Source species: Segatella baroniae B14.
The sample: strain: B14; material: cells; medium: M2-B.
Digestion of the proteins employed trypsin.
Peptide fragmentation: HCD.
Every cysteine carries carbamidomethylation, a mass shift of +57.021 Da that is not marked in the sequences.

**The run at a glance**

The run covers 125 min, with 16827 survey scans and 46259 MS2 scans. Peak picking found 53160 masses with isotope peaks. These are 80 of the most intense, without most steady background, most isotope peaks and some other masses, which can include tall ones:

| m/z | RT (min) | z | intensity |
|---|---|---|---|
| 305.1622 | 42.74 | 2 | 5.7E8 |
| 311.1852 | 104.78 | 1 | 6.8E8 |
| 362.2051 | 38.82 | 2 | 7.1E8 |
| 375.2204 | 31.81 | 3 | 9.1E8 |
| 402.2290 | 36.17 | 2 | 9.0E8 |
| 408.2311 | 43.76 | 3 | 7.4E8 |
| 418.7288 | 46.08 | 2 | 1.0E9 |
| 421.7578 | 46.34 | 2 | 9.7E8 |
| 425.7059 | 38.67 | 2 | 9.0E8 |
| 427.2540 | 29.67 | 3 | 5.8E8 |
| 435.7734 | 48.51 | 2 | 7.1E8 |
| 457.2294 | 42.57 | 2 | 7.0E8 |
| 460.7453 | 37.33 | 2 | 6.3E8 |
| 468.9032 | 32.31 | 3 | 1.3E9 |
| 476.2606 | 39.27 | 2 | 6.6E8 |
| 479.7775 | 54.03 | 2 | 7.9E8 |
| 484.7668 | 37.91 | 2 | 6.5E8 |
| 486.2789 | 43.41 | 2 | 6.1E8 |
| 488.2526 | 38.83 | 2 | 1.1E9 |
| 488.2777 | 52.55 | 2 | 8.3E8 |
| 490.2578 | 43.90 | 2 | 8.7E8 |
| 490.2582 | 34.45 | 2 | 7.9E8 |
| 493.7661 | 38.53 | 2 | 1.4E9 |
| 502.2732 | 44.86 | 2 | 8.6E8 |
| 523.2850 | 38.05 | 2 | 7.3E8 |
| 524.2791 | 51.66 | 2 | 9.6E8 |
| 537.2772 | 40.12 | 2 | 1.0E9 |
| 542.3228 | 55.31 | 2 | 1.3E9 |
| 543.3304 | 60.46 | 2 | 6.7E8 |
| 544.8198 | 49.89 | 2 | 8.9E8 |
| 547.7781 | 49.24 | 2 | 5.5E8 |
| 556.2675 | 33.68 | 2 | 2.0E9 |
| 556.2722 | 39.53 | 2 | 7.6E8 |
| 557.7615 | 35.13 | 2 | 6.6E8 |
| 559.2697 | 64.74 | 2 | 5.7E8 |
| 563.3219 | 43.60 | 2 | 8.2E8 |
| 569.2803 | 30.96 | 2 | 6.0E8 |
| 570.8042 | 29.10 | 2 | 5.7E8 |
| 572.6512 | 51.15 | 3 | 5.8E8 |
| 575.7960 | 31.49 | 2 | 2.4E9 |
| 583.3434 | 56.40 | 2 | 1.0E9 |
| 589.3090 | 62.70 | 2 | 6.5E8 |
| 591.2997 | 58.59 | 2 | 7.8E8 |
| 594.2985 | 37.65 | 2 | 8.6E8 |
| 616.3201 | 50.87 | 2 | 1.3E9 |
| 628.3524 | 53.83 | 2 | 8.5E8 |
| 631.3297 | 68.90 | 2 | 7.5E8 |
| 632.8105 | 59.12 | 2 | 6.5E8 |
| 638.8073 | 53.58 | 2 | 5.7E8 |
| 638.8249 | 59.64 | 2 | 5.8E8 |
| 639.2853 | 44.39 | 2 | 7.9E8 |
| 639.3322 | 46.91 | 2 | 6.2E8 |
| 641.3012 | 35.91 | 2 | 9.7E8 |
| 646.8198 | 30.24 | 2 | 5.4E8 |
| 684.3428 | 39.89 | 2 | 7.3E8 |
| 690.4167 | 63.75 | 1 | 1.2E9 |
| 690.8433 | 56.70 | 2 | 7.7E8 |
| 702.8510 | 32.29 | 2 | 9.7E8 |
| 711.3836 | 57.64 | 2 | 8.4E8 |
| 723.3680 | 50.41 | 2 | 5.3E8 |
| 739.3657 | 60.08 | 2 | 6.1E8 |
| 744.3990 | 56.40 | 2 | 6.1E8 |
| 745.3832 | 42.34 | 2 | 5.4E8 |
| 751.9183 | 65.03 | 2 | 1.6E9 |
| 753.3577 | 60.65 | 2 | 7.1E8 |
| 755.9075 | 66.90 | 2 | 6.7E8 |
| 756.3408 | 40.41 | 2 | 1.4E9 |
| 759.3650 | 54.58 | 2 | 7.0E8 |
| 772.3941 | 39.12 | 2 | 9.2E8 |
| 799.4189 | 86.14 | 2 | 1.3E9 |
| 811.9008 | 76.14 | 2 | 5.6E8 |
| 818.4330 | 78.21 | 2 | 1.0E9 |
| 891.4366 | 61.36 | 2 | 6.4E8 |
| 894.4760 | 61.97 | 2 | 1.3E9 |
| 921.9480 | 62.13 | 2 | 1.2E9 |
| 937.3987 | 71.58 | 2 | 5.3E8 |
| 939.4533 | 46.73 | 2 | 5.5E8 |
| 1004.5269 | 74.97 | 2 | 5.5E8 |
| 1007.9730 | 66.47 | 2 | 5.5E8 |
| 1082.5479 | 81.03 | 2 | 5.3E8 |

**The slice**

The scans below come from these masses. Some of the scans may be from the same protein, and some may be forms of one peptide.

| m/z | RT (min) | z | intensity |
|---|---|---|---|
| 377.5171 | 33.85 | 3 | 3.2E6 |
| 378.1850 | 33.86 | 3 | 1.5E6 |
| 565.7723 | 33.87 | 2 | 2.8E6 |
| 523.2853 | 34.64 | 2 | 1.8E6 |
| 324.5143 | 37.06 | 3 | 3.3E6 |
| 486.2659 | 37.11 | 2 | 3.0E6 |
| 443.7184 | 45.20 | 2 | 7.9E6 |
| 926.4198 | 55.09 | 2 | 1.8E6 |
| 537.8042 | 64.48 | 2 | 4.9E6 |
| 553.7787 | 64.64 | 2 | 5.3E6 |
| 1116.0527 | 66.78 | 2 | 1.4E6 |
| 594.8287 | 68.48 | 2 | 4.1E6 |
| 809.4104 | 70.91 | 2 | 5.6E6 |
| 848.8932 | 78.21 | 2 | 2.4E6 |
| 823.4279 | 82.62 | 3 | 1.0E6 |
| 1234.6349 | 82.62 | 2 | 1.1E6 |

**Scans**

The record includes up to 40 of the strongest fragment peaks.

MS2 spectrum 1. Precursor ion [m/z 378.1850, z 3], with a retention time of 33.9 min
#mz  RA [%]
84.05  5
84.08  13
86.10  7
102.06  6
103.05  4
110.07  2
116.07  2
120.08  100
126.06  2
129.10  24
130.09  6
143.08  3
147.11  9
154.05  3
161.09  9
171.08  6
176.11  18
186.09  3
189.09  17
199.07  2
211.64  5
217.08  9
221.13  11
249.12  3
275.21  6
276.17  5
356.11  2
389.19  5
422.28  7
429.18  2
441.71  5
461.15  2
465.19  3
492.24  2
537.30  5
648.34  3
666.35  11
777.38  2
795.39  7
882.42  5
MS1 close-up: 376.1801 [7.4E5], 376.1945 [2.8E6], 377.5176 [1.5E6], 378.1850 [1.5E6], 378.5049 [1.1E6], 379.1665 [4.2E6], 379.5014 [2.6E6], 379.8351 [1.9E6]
Call: FTSEEDFKK as its M+2 isotope
How sure: high, 99%
From: Acetyl-coenzyme A ligase (PBR_2326, D8DU55, Segatella baroniae)
Identified fragments:
- y1 +K, 147.11
- y2 +K, 275.21
- y3 +F, 422.28
- y3^2, 211.64
- y4 +D, 537.30
- y5 +E, 666.35
- y6 +E, 795.39
- y7 +S, 882.42
- y7^2, 441.71
- y8^2 +T, 492.24
- b2 +FT, 249.12
- y1-18, 129.10
- y1-17, 130.09
- y5-18, 648.34
- y6-18, 777.38
- y6-18^2, 389.19
- a2, 221.13
- TS-28 internal, 161.09
- TS-18 internal, 171.08
- TS internal, 189.09
- SE-18 internal, 199.07
- SE internal, 217.08
- FK internal, 276.17
- SEED internal, 461.15
- imm(E-18), 84.05
- imm(K-17), 84.08
- imm(E), 102.06
- imm(F), 120.08

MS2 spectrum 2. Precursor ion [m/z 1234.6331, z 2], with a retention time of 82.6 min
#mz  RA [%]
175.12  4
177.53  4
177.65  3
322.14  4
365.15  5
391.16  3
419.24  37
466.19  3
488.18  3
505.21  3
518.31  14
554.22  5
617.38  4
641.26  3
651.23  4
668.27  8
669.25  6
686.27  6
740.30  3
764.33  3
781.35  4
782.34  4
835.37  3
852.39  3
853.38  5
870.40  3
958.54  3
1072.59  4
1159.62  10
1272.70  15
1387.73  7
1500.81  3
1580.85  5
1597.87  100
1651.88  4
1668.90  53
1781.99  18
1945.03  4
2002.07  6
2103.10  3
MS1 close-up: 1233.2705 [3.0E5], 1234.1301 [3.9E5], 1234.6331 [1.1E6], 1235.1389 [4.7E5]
Call: NSYTGYIAPLDLSNNNLVVPFR as its M+1 isotope
How sure: high, 99%
From: Uncharacterized protein (PBR_0040, D8DXK7, Segatella baroniae)
Identified fragments:
- y1 +R, 175.12
- y3 +PF, 419.24
- y4 +V, 518.31
- y5 +V, 617.38
- y8 +NNL, 958.54
- y9 +N, 1072.59
- y10 +S, 1159.62
- y11 +L, 1272.70
- y12 +D, 1387.73
- y13 +L, 1500.81
- y14 +P, 1597.87
- y15 +A, 1668.90
- y16 +I, 1781.99
- y17 +Y, 1945.03
- y18 +G, 2002.07
- y19 +T, 2103.10
- b3 +NSY, 365.15
- b4 +T, 466.19
- b6 +GY, 686.27
- b8 +IA, 870.40
- y14-17, 1580.85
- y15-17, 1651.88
- b5-18, 505.21
- b6-18, 668.27
- b6-17, 669.25
- b7-18, 781.35
- b7-17, 782.34
- b8-18, 852.39
- b8-17, 853.38
- YTG internal, 322.14

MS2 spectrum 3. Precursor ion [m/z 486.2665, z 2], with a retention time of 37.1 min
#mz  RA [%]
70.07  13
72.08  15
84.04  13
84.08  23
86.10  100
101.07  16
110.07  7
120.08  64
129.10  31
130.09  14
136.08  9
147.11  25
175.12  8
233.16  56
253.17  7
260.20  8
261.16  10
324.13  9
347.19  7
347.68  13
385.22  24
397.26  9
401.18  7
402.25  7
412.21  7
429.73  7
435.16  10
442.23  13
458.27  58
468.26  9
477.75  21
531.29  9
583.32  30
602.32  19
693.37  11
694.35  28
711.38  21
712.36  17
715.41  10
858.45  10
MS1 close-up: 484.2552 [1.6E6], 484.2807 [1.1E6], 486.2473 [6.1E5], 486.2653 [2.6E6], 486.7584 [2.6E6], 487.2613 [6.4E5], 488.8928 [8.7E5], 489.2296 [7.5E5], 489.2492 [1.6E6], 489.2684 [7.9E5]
Call: LFQGEHIK
How sure: high, 99%
From: Uncharacterized protein (PBR_0040, D8DXK7, Segatella baroniae)
Identified fragments:
- y1 +K, 147.11
- y2 +I, 260.20
- y3 +H, 397.26
- y5 +GE, 583.32
- y6 +Q, 711.38
- y7 +F, 858.45
- y7^2, 429.73
- b2 +LF, 261.16
- y1-18, 129.10
- y1-17, 130.09
- y6-18, 693.37
- y6-17, 694.35
- y6-18^2, 347.19
- y6-17^2, 347.68
- a2, 233.16
- precursor-17^2, 477.75
- GEH internal, 324.13
- imm(E-18), 84.04
- imm(K-17), 84.08
- imm(L/I), 86.10
- imm(Q), 101.07
- imm(H), 110.07
- imm(F), 120.08

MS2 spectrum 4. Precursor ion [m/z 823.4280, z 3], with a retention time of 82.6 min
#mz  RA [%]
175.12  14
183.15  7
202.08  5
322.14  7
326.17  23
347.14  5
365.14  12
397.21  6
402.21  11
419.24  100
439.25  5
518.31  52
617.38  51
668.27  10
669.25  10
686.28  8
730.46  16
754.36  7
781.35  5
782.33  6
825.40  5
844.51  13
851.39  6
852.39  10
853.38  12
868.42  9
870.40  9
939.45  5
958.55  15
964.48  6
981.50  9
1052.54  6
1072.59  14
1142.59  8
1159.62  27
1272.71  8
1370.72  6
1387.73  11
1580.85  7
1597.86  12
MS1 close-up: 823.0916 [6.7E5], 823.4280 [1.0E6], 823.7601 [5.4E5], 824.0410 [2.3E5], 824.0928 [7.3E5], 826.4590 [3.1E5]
Call: NSYTGYIAPLDLSNNNLVVPFR as its M+1 isotope
How sure: high, 99%
From: Uncharacterized protein (PBR_0040, D8DXK7, Segatella baroniae)
Identified fragments:
- y1 +R, 175.12
- y3 +PF, 419.24
- y4 +V, 518.31
- y5 +V, 617.38
- y6 +L, 730.46
- y7 +N, 844.51
- y8 +N, 958.55
- y9 +N, 1072.59
- y10 +S, 1159.62
- y11 +L, 1272.71
- y12 +D, 1387.73
- y14 +PL, 1597.86
- b2 +NS, 202.08
- b3 +Y, 365.14
- b6 +TGY, 686.28
- b8 +IA, 870.40
- y3-17, 402.21
- y10-17, 1142.59
- y12-17, 1370.72
- y14-17, 1580.85
- b3-18, 347.14
- b6-18, 668.27
- b6-17, 669.25
- b7-18, 781.35
- b7-17, 782.33
- b8-18, 852.39
- YTG internal, 322.14
- PLD internal, 326.17
- APLD internal, 397.21
- PLDL internal, 439.25

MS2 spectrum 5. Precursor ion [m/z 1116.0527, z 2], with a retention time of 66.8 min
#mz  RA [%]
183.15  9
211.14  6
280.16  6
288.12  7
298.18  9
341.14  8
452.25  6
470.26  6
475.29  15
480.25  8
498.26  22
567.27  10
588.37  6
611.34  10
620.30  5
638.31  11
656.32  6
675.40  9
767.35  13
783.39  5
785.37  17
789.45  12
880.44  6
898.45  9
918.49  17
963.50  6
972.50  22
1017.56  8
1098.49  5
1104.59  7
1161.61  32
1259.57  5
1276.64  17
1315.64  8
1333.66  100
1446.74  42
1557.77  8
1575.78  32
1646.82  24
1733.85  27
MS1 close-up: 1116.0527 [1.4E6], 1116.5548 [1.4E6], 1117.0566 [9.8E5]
Call: ADTPLSAEIGDGSVENSINTIK
How sure: high, 99%
From: Uncharacterized protein (PBR_0040, D8DXK7, Segatella baroniae)
Identified fragments:
- y4, 475.29
- y5 +I, 588.37
- y6 +S, 675.40
- y7 +N, 789.45
- y8 +E, 918.49
- y9 +V, 1017.56
- y10 +S, 1104.59
- y11 +G, 1161.61
- y12 +D, 1276.64
- y13 +G, 1333.66
- y14 +I, 1446.74
- y15 +E, 1575.78
- y16 +A, 1646.82
- y17 +S, 1733.85
- y19^2 +PL, 972.50
- b3 +ADT, 288.12
- b5 +PL, 498.26
- b7 +SA, 656.32
- b8 +E, 785.37
- b9 +I, 898.45
- y13-18, 1315.64
- y15-18, 1557.77
- y19-18^2, 963.50
- b5-18, 480.25
- b6-18, 567.27
- b7-18, 638.31
- b8-18, 767.35
- b9-18, 880.44
- a5, 470.26
- PL-28 internal, 183.15
- PL internal, 211.14
- PLS-18 internal, 280.16
- PLS internal, 298.18
- PLSAEI internal, 611.34

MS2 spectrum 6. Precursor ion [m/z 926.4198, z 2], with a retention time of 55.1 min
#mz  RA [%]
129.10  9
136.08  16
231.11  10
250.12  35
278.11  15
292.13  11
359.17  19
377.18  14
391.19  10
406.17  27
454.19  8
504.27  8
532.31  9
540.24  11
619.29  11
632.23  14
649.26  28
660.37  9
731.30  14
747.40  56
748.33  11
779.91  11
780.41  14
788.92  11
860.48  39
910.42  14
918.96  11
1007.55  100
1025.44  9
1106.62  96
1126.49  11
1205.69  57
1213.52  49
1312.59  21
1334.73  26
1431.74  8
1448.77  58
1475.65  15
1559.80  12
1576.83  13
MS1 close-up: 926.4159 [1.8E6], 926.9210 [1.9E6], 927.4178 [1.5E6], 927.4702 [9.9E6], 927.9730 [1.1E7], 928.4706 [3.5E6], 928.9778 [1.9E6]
Call: FTQYVSTDYQDIDEK
How sure: high, 99%
From: Uncharacterized protein (PBR_0040, D8DXK7, Segatella baroniae)
Identified fragments:
- y3 +DEK, 391.19
- y4 +I, 504.27
- y5 +D, 619.29
- y7 +YQ, 910.42
- y8 +D, 1025.44
- y9 +T, 1126.49
- y10 +S, 1213.52
- y11 +V, 1312.59
- y12 +Y, 1475.65
- b3 +FTQ, 377.18
- b4 +Y, 540.24
- y1-18, 129.10
- b2-18, 231.11
- b3-18, 359.17
- imm(Y), 136.08

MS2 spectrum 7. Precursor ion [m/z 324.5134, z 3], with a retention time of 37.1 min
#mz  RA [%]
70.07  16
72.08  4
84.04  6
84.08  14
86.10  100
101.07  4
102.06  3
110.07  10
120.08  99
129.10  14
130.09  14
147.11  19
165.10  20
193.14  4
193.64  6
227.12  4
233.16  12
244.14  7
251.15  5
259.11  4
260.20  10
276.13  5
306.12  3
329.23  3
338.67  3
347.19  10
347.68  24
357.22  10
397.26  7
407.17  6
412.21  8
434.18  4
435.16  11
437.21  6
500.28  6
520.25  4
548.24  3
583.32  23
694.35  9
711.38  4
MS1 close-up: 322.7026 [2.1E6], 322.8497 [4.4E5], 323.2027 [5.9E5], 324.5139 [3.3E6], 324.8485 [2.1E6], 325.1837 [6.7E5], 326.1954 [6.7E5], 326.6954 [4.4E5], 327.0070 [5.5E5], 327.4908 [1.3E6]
The same neutral mass as scan 3, at another charge and at about the same time. The peaks in common include that scan's y1, y2, y3, y5 and y6.
Call: LFQGEHIK
How sure: high, 99%
From: Uncharacterized protein (PBR_0040, D8DXK7, Segatella baroniae)
Identified fragments:
- y1 +K, 147.11
- y2 +I, 260.20
- y3 +H, 397.26
- y5 +GE, 583.32
- y6 +Q, 711.38
- y1-18, 129.10
- y1-17, 130.09
- y6-17, 694.35
- y6-18^2, 347.19
- y6-17^2, 347.68
- a2, 233.16
- HI internal, 251.15
- FQ internal, 276.13
- GEHI internal, 437.21
- imm(E-18), 84.04
- imm(K-17), 84.08
- imm(L/I), 86.10
- imm(Q), 101.07
- imm(E), 102.06
- imm(H), 110.07
- imm(F), 120.08

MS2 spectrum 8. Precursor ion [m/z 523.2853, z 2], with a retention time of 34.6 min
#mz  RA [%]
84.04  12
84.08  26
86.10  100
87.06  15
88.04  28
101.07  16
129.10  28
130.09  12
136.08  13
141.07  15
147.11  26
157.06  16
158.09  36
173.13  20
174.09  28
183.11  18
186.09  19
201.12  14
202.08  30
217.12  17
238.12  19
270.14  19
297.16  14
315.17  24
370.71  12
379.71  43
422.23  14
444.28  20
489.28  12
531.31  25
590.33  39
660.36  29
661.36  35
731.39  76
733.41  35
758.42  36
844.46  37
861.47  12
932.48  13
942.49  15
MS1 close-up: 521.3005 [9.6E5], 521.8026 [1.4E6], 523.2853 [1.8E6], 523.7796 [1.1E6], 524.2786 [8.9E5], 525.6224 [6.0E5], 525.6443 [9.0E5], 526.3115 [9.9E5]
Call: NSLAESPTVK
How sure: fairly high, 90%
From: Acetyl-coenzyme A ligase (PBR_2326, D8DU55, Segatella baroniae)
Identified fragments:
- y1 +K, 147.11
- y4 +PTV, 444.28
- y5 +S, 531.31
- y6 +E, 660.36
- y7 +A, 731.39
- b2 +NS, 202.08
- b3 +L, 315.17
- y1-18, 129.10
- y1-17, 130.09
- b3-18, 297.16
- a1, 87.06
- a2, 174.09
- imm(E-18), 84.04
- imm(K-17), 84.08
- imm(L/I), 86.10
Probably co-isolated: LSSPATLNSR (2+, m/z 523.29): b2 201.12, y4 489.28, y5 590.33, y6 661.36, y7 758.42, y9 932.48

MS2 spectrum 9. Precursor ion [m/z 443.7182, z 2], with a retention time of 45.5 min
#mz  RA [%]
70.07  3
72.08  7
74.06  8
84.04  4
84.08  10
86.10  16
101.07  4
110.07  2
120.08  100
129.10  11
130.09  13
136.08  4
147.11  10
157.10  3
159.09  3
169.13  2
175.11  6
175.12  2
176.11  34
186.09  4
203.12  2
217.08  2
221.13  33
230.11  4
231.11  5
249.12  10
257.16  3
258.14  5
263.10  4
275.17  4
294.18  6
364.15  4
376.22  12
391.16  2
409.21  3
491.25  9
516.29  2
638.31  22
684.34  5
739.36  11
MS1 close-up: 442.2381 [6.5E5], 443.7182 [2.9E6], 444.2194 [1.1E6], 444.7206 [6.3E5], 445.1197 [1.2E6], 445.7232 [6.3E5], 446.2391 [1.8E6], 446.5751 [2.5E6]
Call: FTFDTQK
How sure: fairly high, 90%
From: DNA-binding response regulator RprY (rprY, D8DYP0, Segatella baroniae)
Identified fragments:
- y1 +K, 147.11
- y2 +Q, 275.17
- y3 +T, 376.22
- y4 +D, 491.25
- y5 +F, 638.31
- y6 +T, 739.36
- b2 +FT, 249.12
- y1-18, 129.10
- y1-17, 130.09
- y2-18, 257.16
- y2-17, 258.14
- b2-18, 231.11
- a2, 221.13
- DT internal, 217.08
- TQ internal, 230.11
- FD internal, 263.10
- TFD internal, 364.15
- imm(T), 74.06
- imm(Q-17), 84.04
- imm(K-17), 84.08
- imm(Q), 101.07
- imm(F), 120.08

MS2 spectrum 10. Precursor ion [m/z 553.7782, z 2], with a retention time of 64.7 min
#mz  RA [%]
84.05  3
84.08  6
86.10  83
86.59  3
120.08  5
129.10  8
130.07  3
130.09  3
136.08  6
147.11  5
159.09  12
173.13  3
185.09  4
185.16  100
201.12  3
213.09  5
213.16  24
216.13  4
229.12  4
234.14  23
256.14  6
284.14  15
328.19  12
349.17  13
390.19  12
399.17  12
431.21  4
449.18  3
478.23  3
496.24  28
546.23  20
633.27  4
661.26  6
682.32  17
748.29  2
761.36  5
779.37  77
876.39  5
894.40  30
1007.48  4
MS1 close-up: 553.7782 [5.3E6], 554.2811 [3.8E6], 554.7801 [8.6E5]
Call: VIDPWFDSK
How sure: high, 99%
From: Uncharacterized protein (PBR_0040, D8DXK7, Segatella baroniae)
Identified fragments:
- y1 +K, 147.11
- y2 +S, 234.14
- y3 +D, 349.17
- y4 +F, 496.24
- y5 +W, 682.32
- y6 +P, 779.37
- y6^2, 390.19
- y7 +D, 894.40
- y8 +I, 1007.48
- b2 +VI, 213.16
- b3 +D, 328.19
- y1-18, 129.10
- y1-17, 130.09
- y2-18, 216.13
- y4-18, 478.23
- y6-18, 761.36
- y7-18, 876.39
- a2, 185.16
- DP-28 internal, 185.09
- ID-28 internal, 201.12
- DP internal, 213.09
- ID internal, 229.12
- PW-28 internal, 256.14
- PW internal, 284.14
- DPW internal, 399.17
- PWF internal, 431.21
- WFD internal, 449.18
- DPWF internal, 546.23
- PWFDS internal, 633.27
- imm(K-17), 84.08
- imm(L/I), 86.10
- imm(F), 120.08
- imm(W), 159.09

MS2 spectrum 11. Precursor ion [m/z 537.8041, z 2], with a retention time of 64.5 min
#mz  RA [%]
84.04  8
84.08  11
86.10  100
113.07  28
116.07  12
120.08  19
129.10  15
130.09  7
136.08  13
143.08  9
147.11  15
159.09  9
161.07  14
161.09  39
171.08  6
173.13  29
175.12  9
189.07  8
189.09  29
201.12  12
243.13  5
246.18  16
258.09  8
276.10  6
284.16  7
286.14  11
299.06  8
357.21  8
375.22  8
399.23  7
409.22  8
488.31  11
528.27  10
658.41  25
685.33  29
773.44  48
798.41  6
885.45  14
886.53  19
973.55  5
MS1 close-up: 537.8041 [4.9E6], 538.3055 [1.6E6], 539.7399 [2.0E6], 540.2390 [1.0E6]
Call: TSIDGLLEVK
How sure: high, 99%
From: Uncharacterized protein (PBR_0040, D8DXK7, Segatella baroniae)
Identified fragments:
- y1 +K, 147.11
- y2 +V, 246.18
- y3 +E, 375.22
- y4 +L, 488.31
- y6 +GL, 658.41
- y7 +D, 773.44
- y8 +I, 886.53
- y9 +S, 973.55
- b2 +TS, 189.09
- y1-18, 129.10
- y1-17, 130.09
- y3-18, 357.21
- b2-18, 171.08
- b3-18, 284.16
- a2, 161.09
- SI-28 internal, 173.13
- SI internal, 201.12
- LE internal, 243.13
- IDG internal, 286.14
- IDGL internal, 399.23
- imm(E-18), 84.04
- imm(K-17), 84.08
- imm(L/I), 86.10

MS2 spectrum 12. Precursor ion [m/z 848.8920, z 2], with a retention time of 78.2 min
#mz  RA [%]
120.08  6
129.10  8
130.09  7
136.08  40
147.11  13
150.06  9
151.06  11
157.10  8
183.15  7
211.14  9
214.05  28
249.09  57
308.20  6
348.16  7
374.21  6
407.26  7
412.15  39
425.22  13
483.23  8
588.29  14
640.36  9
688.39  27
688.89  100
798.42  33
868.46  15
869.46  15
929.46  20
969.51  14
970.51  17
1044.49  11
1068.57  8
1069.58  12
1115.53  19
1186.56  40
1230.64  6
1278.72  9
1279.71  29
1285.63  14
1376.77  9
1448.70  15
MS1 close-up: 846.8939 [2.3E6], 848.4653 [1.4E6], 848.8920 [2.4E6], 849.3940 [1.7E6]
Call: TM(+15.99)YVAADMPLYFMK
How sure: high, 99%
From: Putative membrane protein (PBR_2309, D8DU44, Segatella baroniae)
Identified fragments:
- y1 +K, 147.11
- y3 +FM, 425.22
- y4 +Y, 588.29
- y6 +PL, 798.42
- y7 +M, 929.46
- y8 +D, 1044.49
- y9 +A, 1115.53
- y10 +A, 1186.56
- y11 +V, 1285.63
- y12 +Y, 1448.70
- b2 +TM(+15.99), 249.09
- b3 +Y, 412.15
- y1-18, 129.10
- y1-17, 130.09
- b3-64, 348.16
- PL-28 internal, 183.15
- PL internal, 211.14
- PLY internal, 374.21
- imm(F), 120.08
- imm(Y), 136.08

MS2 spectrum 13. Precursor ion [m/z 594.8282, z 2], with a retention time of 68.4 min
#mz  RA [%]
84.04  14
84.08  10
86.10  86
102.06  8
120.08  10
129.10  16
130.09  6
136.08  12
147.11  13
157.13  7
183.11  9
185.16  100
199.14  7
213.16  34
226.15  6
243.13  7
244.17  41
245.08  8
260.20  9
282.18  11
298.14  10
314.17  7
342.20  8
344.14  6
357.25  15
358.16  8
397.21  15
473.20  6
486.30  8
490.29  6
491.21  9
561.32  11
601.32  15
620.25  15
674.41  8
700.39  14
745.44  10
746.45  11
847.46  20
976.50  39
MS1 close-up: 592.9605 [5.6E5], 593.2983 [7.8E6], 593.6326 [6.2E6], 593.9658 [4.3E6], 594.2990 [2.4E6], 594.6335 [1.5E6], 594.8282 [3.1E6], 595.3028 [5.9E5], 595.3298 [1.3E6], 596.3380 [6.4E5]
Call: VIEFVDELPK
How sure: high, 99%
From: Acetyl-coenzyme A ligase (PBR_2326, D8DU55, Segatella baroniae)
Identified fragments:
- y1 +K, 147.11
- y2 +P, 244.17
- y3 +L, 357.25
- y4 +E, 486.30
- y5 +D, 601.32
- y6 +V, 700.39
- y7 +F, 847.46
- y8 +E, 976.50
- b2 +VI, 213.16
- b3 +E, 342.20
- y1-18, 129.10
- y1-17, 130.09
- y2-18, 226.15
- a2, 185.16
- IE internal, 243.13
- DE internal, 245.08
- VDE internal, 344.14
- DEL internal, 358.16
- EFVD internal, 491.21
- imm(E-18), 84.04
- imm(K-17), 84.08
- imm(L/I), 86.10
- imm(E), 102.06
- imm(F), 120.08
Probably co-isolated: M(+15.99)NMNLQEGVALATELK (3+, m/z 593.30): y2 260.20, y4 490.29, y5 561.32, b5 620.25, y6 674.41, y7 745.44

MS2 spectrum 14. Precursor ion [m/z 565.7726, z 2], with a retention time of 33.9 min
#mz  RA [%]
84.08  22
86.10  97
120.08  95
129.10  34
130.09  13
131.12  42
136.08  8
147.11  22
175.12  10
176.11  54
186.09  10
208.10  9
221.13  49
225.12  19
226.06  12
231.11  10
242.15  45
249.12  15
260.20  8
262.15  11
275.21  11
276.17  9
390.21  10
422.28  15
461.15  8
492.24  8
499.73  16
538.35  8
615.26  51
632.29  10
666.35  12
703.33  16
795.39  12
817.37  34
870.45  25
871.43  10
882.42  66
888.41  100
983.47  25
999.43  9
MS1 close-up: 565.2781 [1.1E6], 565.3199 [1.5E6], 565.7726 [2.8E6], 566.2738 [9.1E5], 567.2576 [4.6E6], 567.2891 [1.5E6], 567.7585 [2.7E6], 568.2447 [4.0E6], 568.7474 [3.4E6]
Call: FTSEEDFKK
How sure: high, 99%
From: Acetyl-coenzyme A ligase (PBR_2326, D8DU55, Segatella baroniae)
Identified fragments:
- y1 +K, 147.11
- y2 +K, 275.21
- y3 +F, 422.28
- y5 +ED, 666.35
- y6 +E, 795.39
- y7 +S, 882.42
- y8 +T, 983.47
- y8^2, 492.24
- b2 +FT, 249.12
- y1-18, 129.10
- y1-17, 130.09
- b2-18, 231.11
- a2, 221.13
- SEED internal, 461.15
- imm(K-17), 84.08
- imm(F), 120.08

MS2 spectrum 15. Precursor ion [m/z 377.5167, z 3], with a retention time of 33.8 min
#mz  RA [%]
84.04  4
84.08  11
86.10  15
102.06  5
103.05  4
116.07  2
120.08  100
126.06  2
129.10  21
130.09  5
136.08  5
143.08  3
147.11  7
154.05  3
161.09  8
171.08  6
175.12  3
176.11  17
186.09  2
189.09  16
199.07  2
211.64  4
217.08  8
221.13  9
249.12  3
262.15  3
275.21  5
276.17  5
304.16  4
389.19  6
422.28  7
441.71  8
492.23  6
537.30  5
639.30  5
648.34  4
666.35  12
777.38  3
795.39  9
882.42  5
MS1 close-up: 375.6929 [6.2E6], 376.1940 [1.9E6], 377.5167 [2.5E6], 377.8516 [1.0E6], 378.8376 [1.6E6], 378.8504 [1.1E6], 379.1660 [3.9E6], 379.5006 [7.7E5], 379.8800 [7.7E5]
The same neutral mass as scan 14, in a different charge state and at about the same time. Shared peaks include that scan's b2, y1, y2, y3, y5, y6, y7 and y8^2.
Call: FTSEEDFKK
How sure: high, 99%
From: Acetyl-coenzyme A ligase (PBR_2326, D8DU55, Segatella baroniae)
Identified fragments:
- y1 +K, 147.11
- y2 +K, 275.21
- y3 +F, 422.28
- y3^2, 211.64
- y4 +D, 537.30
- y5 +E, 666.35
- y6 +E, 795.39
- y7 +S, 882.42
- y7^2, 441.71
- y8^2 +T, 492.23
- b2 +FT, 249.12
- y1-18, 129.10
- y1-17, 130.09
- y5-18, 648.34
- y6-18, 777.38
- y6-18^2, 389.19
- a2, 221.13
- TS-28 internal, 161.09
- TS-18 internal, 171.08
- TS internal, 189.09
- SE-18 internal, 199.07
- SE internal, 217.08
- FK internal, 276.17
- imm(E-18), 84.04
- imm(K-17), 84.08
- imm(E), 102.06
- imm(F), 120.08

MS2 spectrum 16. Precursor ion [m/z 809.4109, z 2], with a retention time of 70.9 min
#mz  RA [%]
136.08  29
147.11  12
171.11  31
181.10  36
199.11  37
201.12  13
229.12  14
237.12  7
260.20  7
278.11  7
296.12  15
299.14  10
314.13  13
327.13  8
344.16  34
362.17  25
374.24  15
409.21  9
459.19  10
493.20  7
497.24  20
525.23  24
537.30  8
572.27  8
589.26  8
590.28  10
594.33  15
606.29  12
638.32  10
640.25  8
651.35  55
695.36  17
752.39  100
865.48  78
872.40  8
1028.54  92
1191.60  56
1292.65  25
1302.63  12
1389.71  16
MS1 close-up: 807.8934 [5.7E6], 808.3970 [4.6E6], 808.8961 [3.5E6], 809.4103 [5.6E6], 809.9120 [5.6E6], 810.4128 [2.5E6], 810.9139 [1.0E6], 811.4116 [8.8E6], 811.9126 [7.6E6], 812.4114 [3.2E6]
Call: IDPTYYLTGGYNIK
How sure: high, 99%
From: Putative membrane protein (PBR_2309, D8DU44, Segatella baroniae)
Identified fragments:
- y1 +K, 147.11
- y2 +I, 260.20
- y3 +N, 374.24
- y4 +Y, 537.30
- y5 +G, 594.33
- y6 +G, 651.35
- y7 +T, 752.39
- y8 +L, 865.48
- y9 +Y, 1028.54
- y10 +Y, 1191.60
- y11 +T, 1292.65
- y12 +P, 1389.71
- y12^2, 695.36
- b2 +ID, 229.12
- b5 +PTY, 590.28
- y11-17^2, 638.32
- b4-18, 409.21
- b5-18, 572.27
- a2, 201.12
- PT-28 internal, 171.11
- PT-18 internal, 181.10
- PT internal, 199.11
- YN internal, 278.11
- DPT-18 internal, 296.12
- YY-28 internal, 299.14
- DPT internal, 314.13
- YY internal, 327.13
- PTY-18 internal, 344.16
- PTY internal, 362.17
- PTYY internal, 525.23
- imm(Y), 136.08

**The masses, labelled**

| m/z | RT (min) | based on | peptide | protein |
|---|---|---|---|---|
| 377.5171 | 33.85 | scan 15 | FTSEEDFKK | Acetyl-coenzyme A ligase (D8DU55) |
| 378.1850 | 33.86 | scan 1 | FTSEEDFKK as its M+2 isotope | Acetyl-coenzyme A ligase (D8DU55) |
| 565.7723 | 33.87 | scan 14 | FTSEEDFKK | Acetyl-coenzyme A ligase (D8DU55) |
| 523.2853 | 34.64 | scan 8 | NSLAESPTVK | Acetyl-coenzyme A ligase (D8DU55) |
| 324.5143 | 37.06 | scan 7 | LFQGEHIK | Uncharacterized protein (D8DXK7) |
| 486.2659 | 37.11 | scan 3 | LFQGEHIK | Uncharacterized protein (D8DXK7) |
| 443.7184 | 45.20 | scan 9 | FTFDTQK | rprY |
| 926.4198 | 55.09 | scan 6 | FTQYVSTDYQDIDEK | Uncharacterized protein (D8DXK7) |
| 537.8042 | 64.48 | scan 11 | TSIDGLLEVK | Uncharacterized protein (D8DXK7) |
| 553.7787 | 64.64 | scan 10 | VIDPWFDSK | Uncharacterized protein (D8DXK7) |
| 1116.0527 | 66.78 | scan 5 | ADTPLSAEIGDGSVENSINTIK | Uncharacterized protein (D8DXK7) |
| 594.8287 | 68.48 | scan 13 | VIEFVDELPK | Acetyl-coenzyme A ligase (D8DU55) |
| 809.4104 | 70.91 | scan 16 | IDPTYYLTGGYNIK | Putative membrane protein (D8DU44) |
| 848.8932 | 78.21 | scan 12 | TM(+15.99)YVAADMPLYFMK | Putative membrane protein (D8DU44) |
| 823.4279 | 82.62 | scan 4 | NSYTGYIAPLDLSNNNLVVPFR as its M+1 isotope | Uncharacterized protein (D8DXK7) |
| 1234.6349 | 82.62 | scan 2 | NSYTGYIAPLDLSNNNLVVPFR as its M+1 isotope | Uncharacterized protein (D8DXK7) |

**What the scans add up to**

- Scans 1, 8, 13, 14 and 15: 3 peptides of Acetyl-coenzyme A ligase (PBR_2326, D8DU55, Segatella baroniae). These scans cover residues 11-19, 150-159 and 531-540 of its 561 residues.
- Scans 2, 3, 4, 5, 6, 7, 10 and 11: 6 peptides of Uncharacterized protein (PBR_0040, D8DXK7, Segatella baroniae). These scans cover residues 40-54, 245-253, 297-304, 461-482 and 586-617 of its 644 residues.
- Scans 12 and 16: 2 peptides of Putative membrane protein (PBR_2309, D8DU44, Segatella baroniae). These scans cover residues 56-69 and 188-201 of its 308 residues.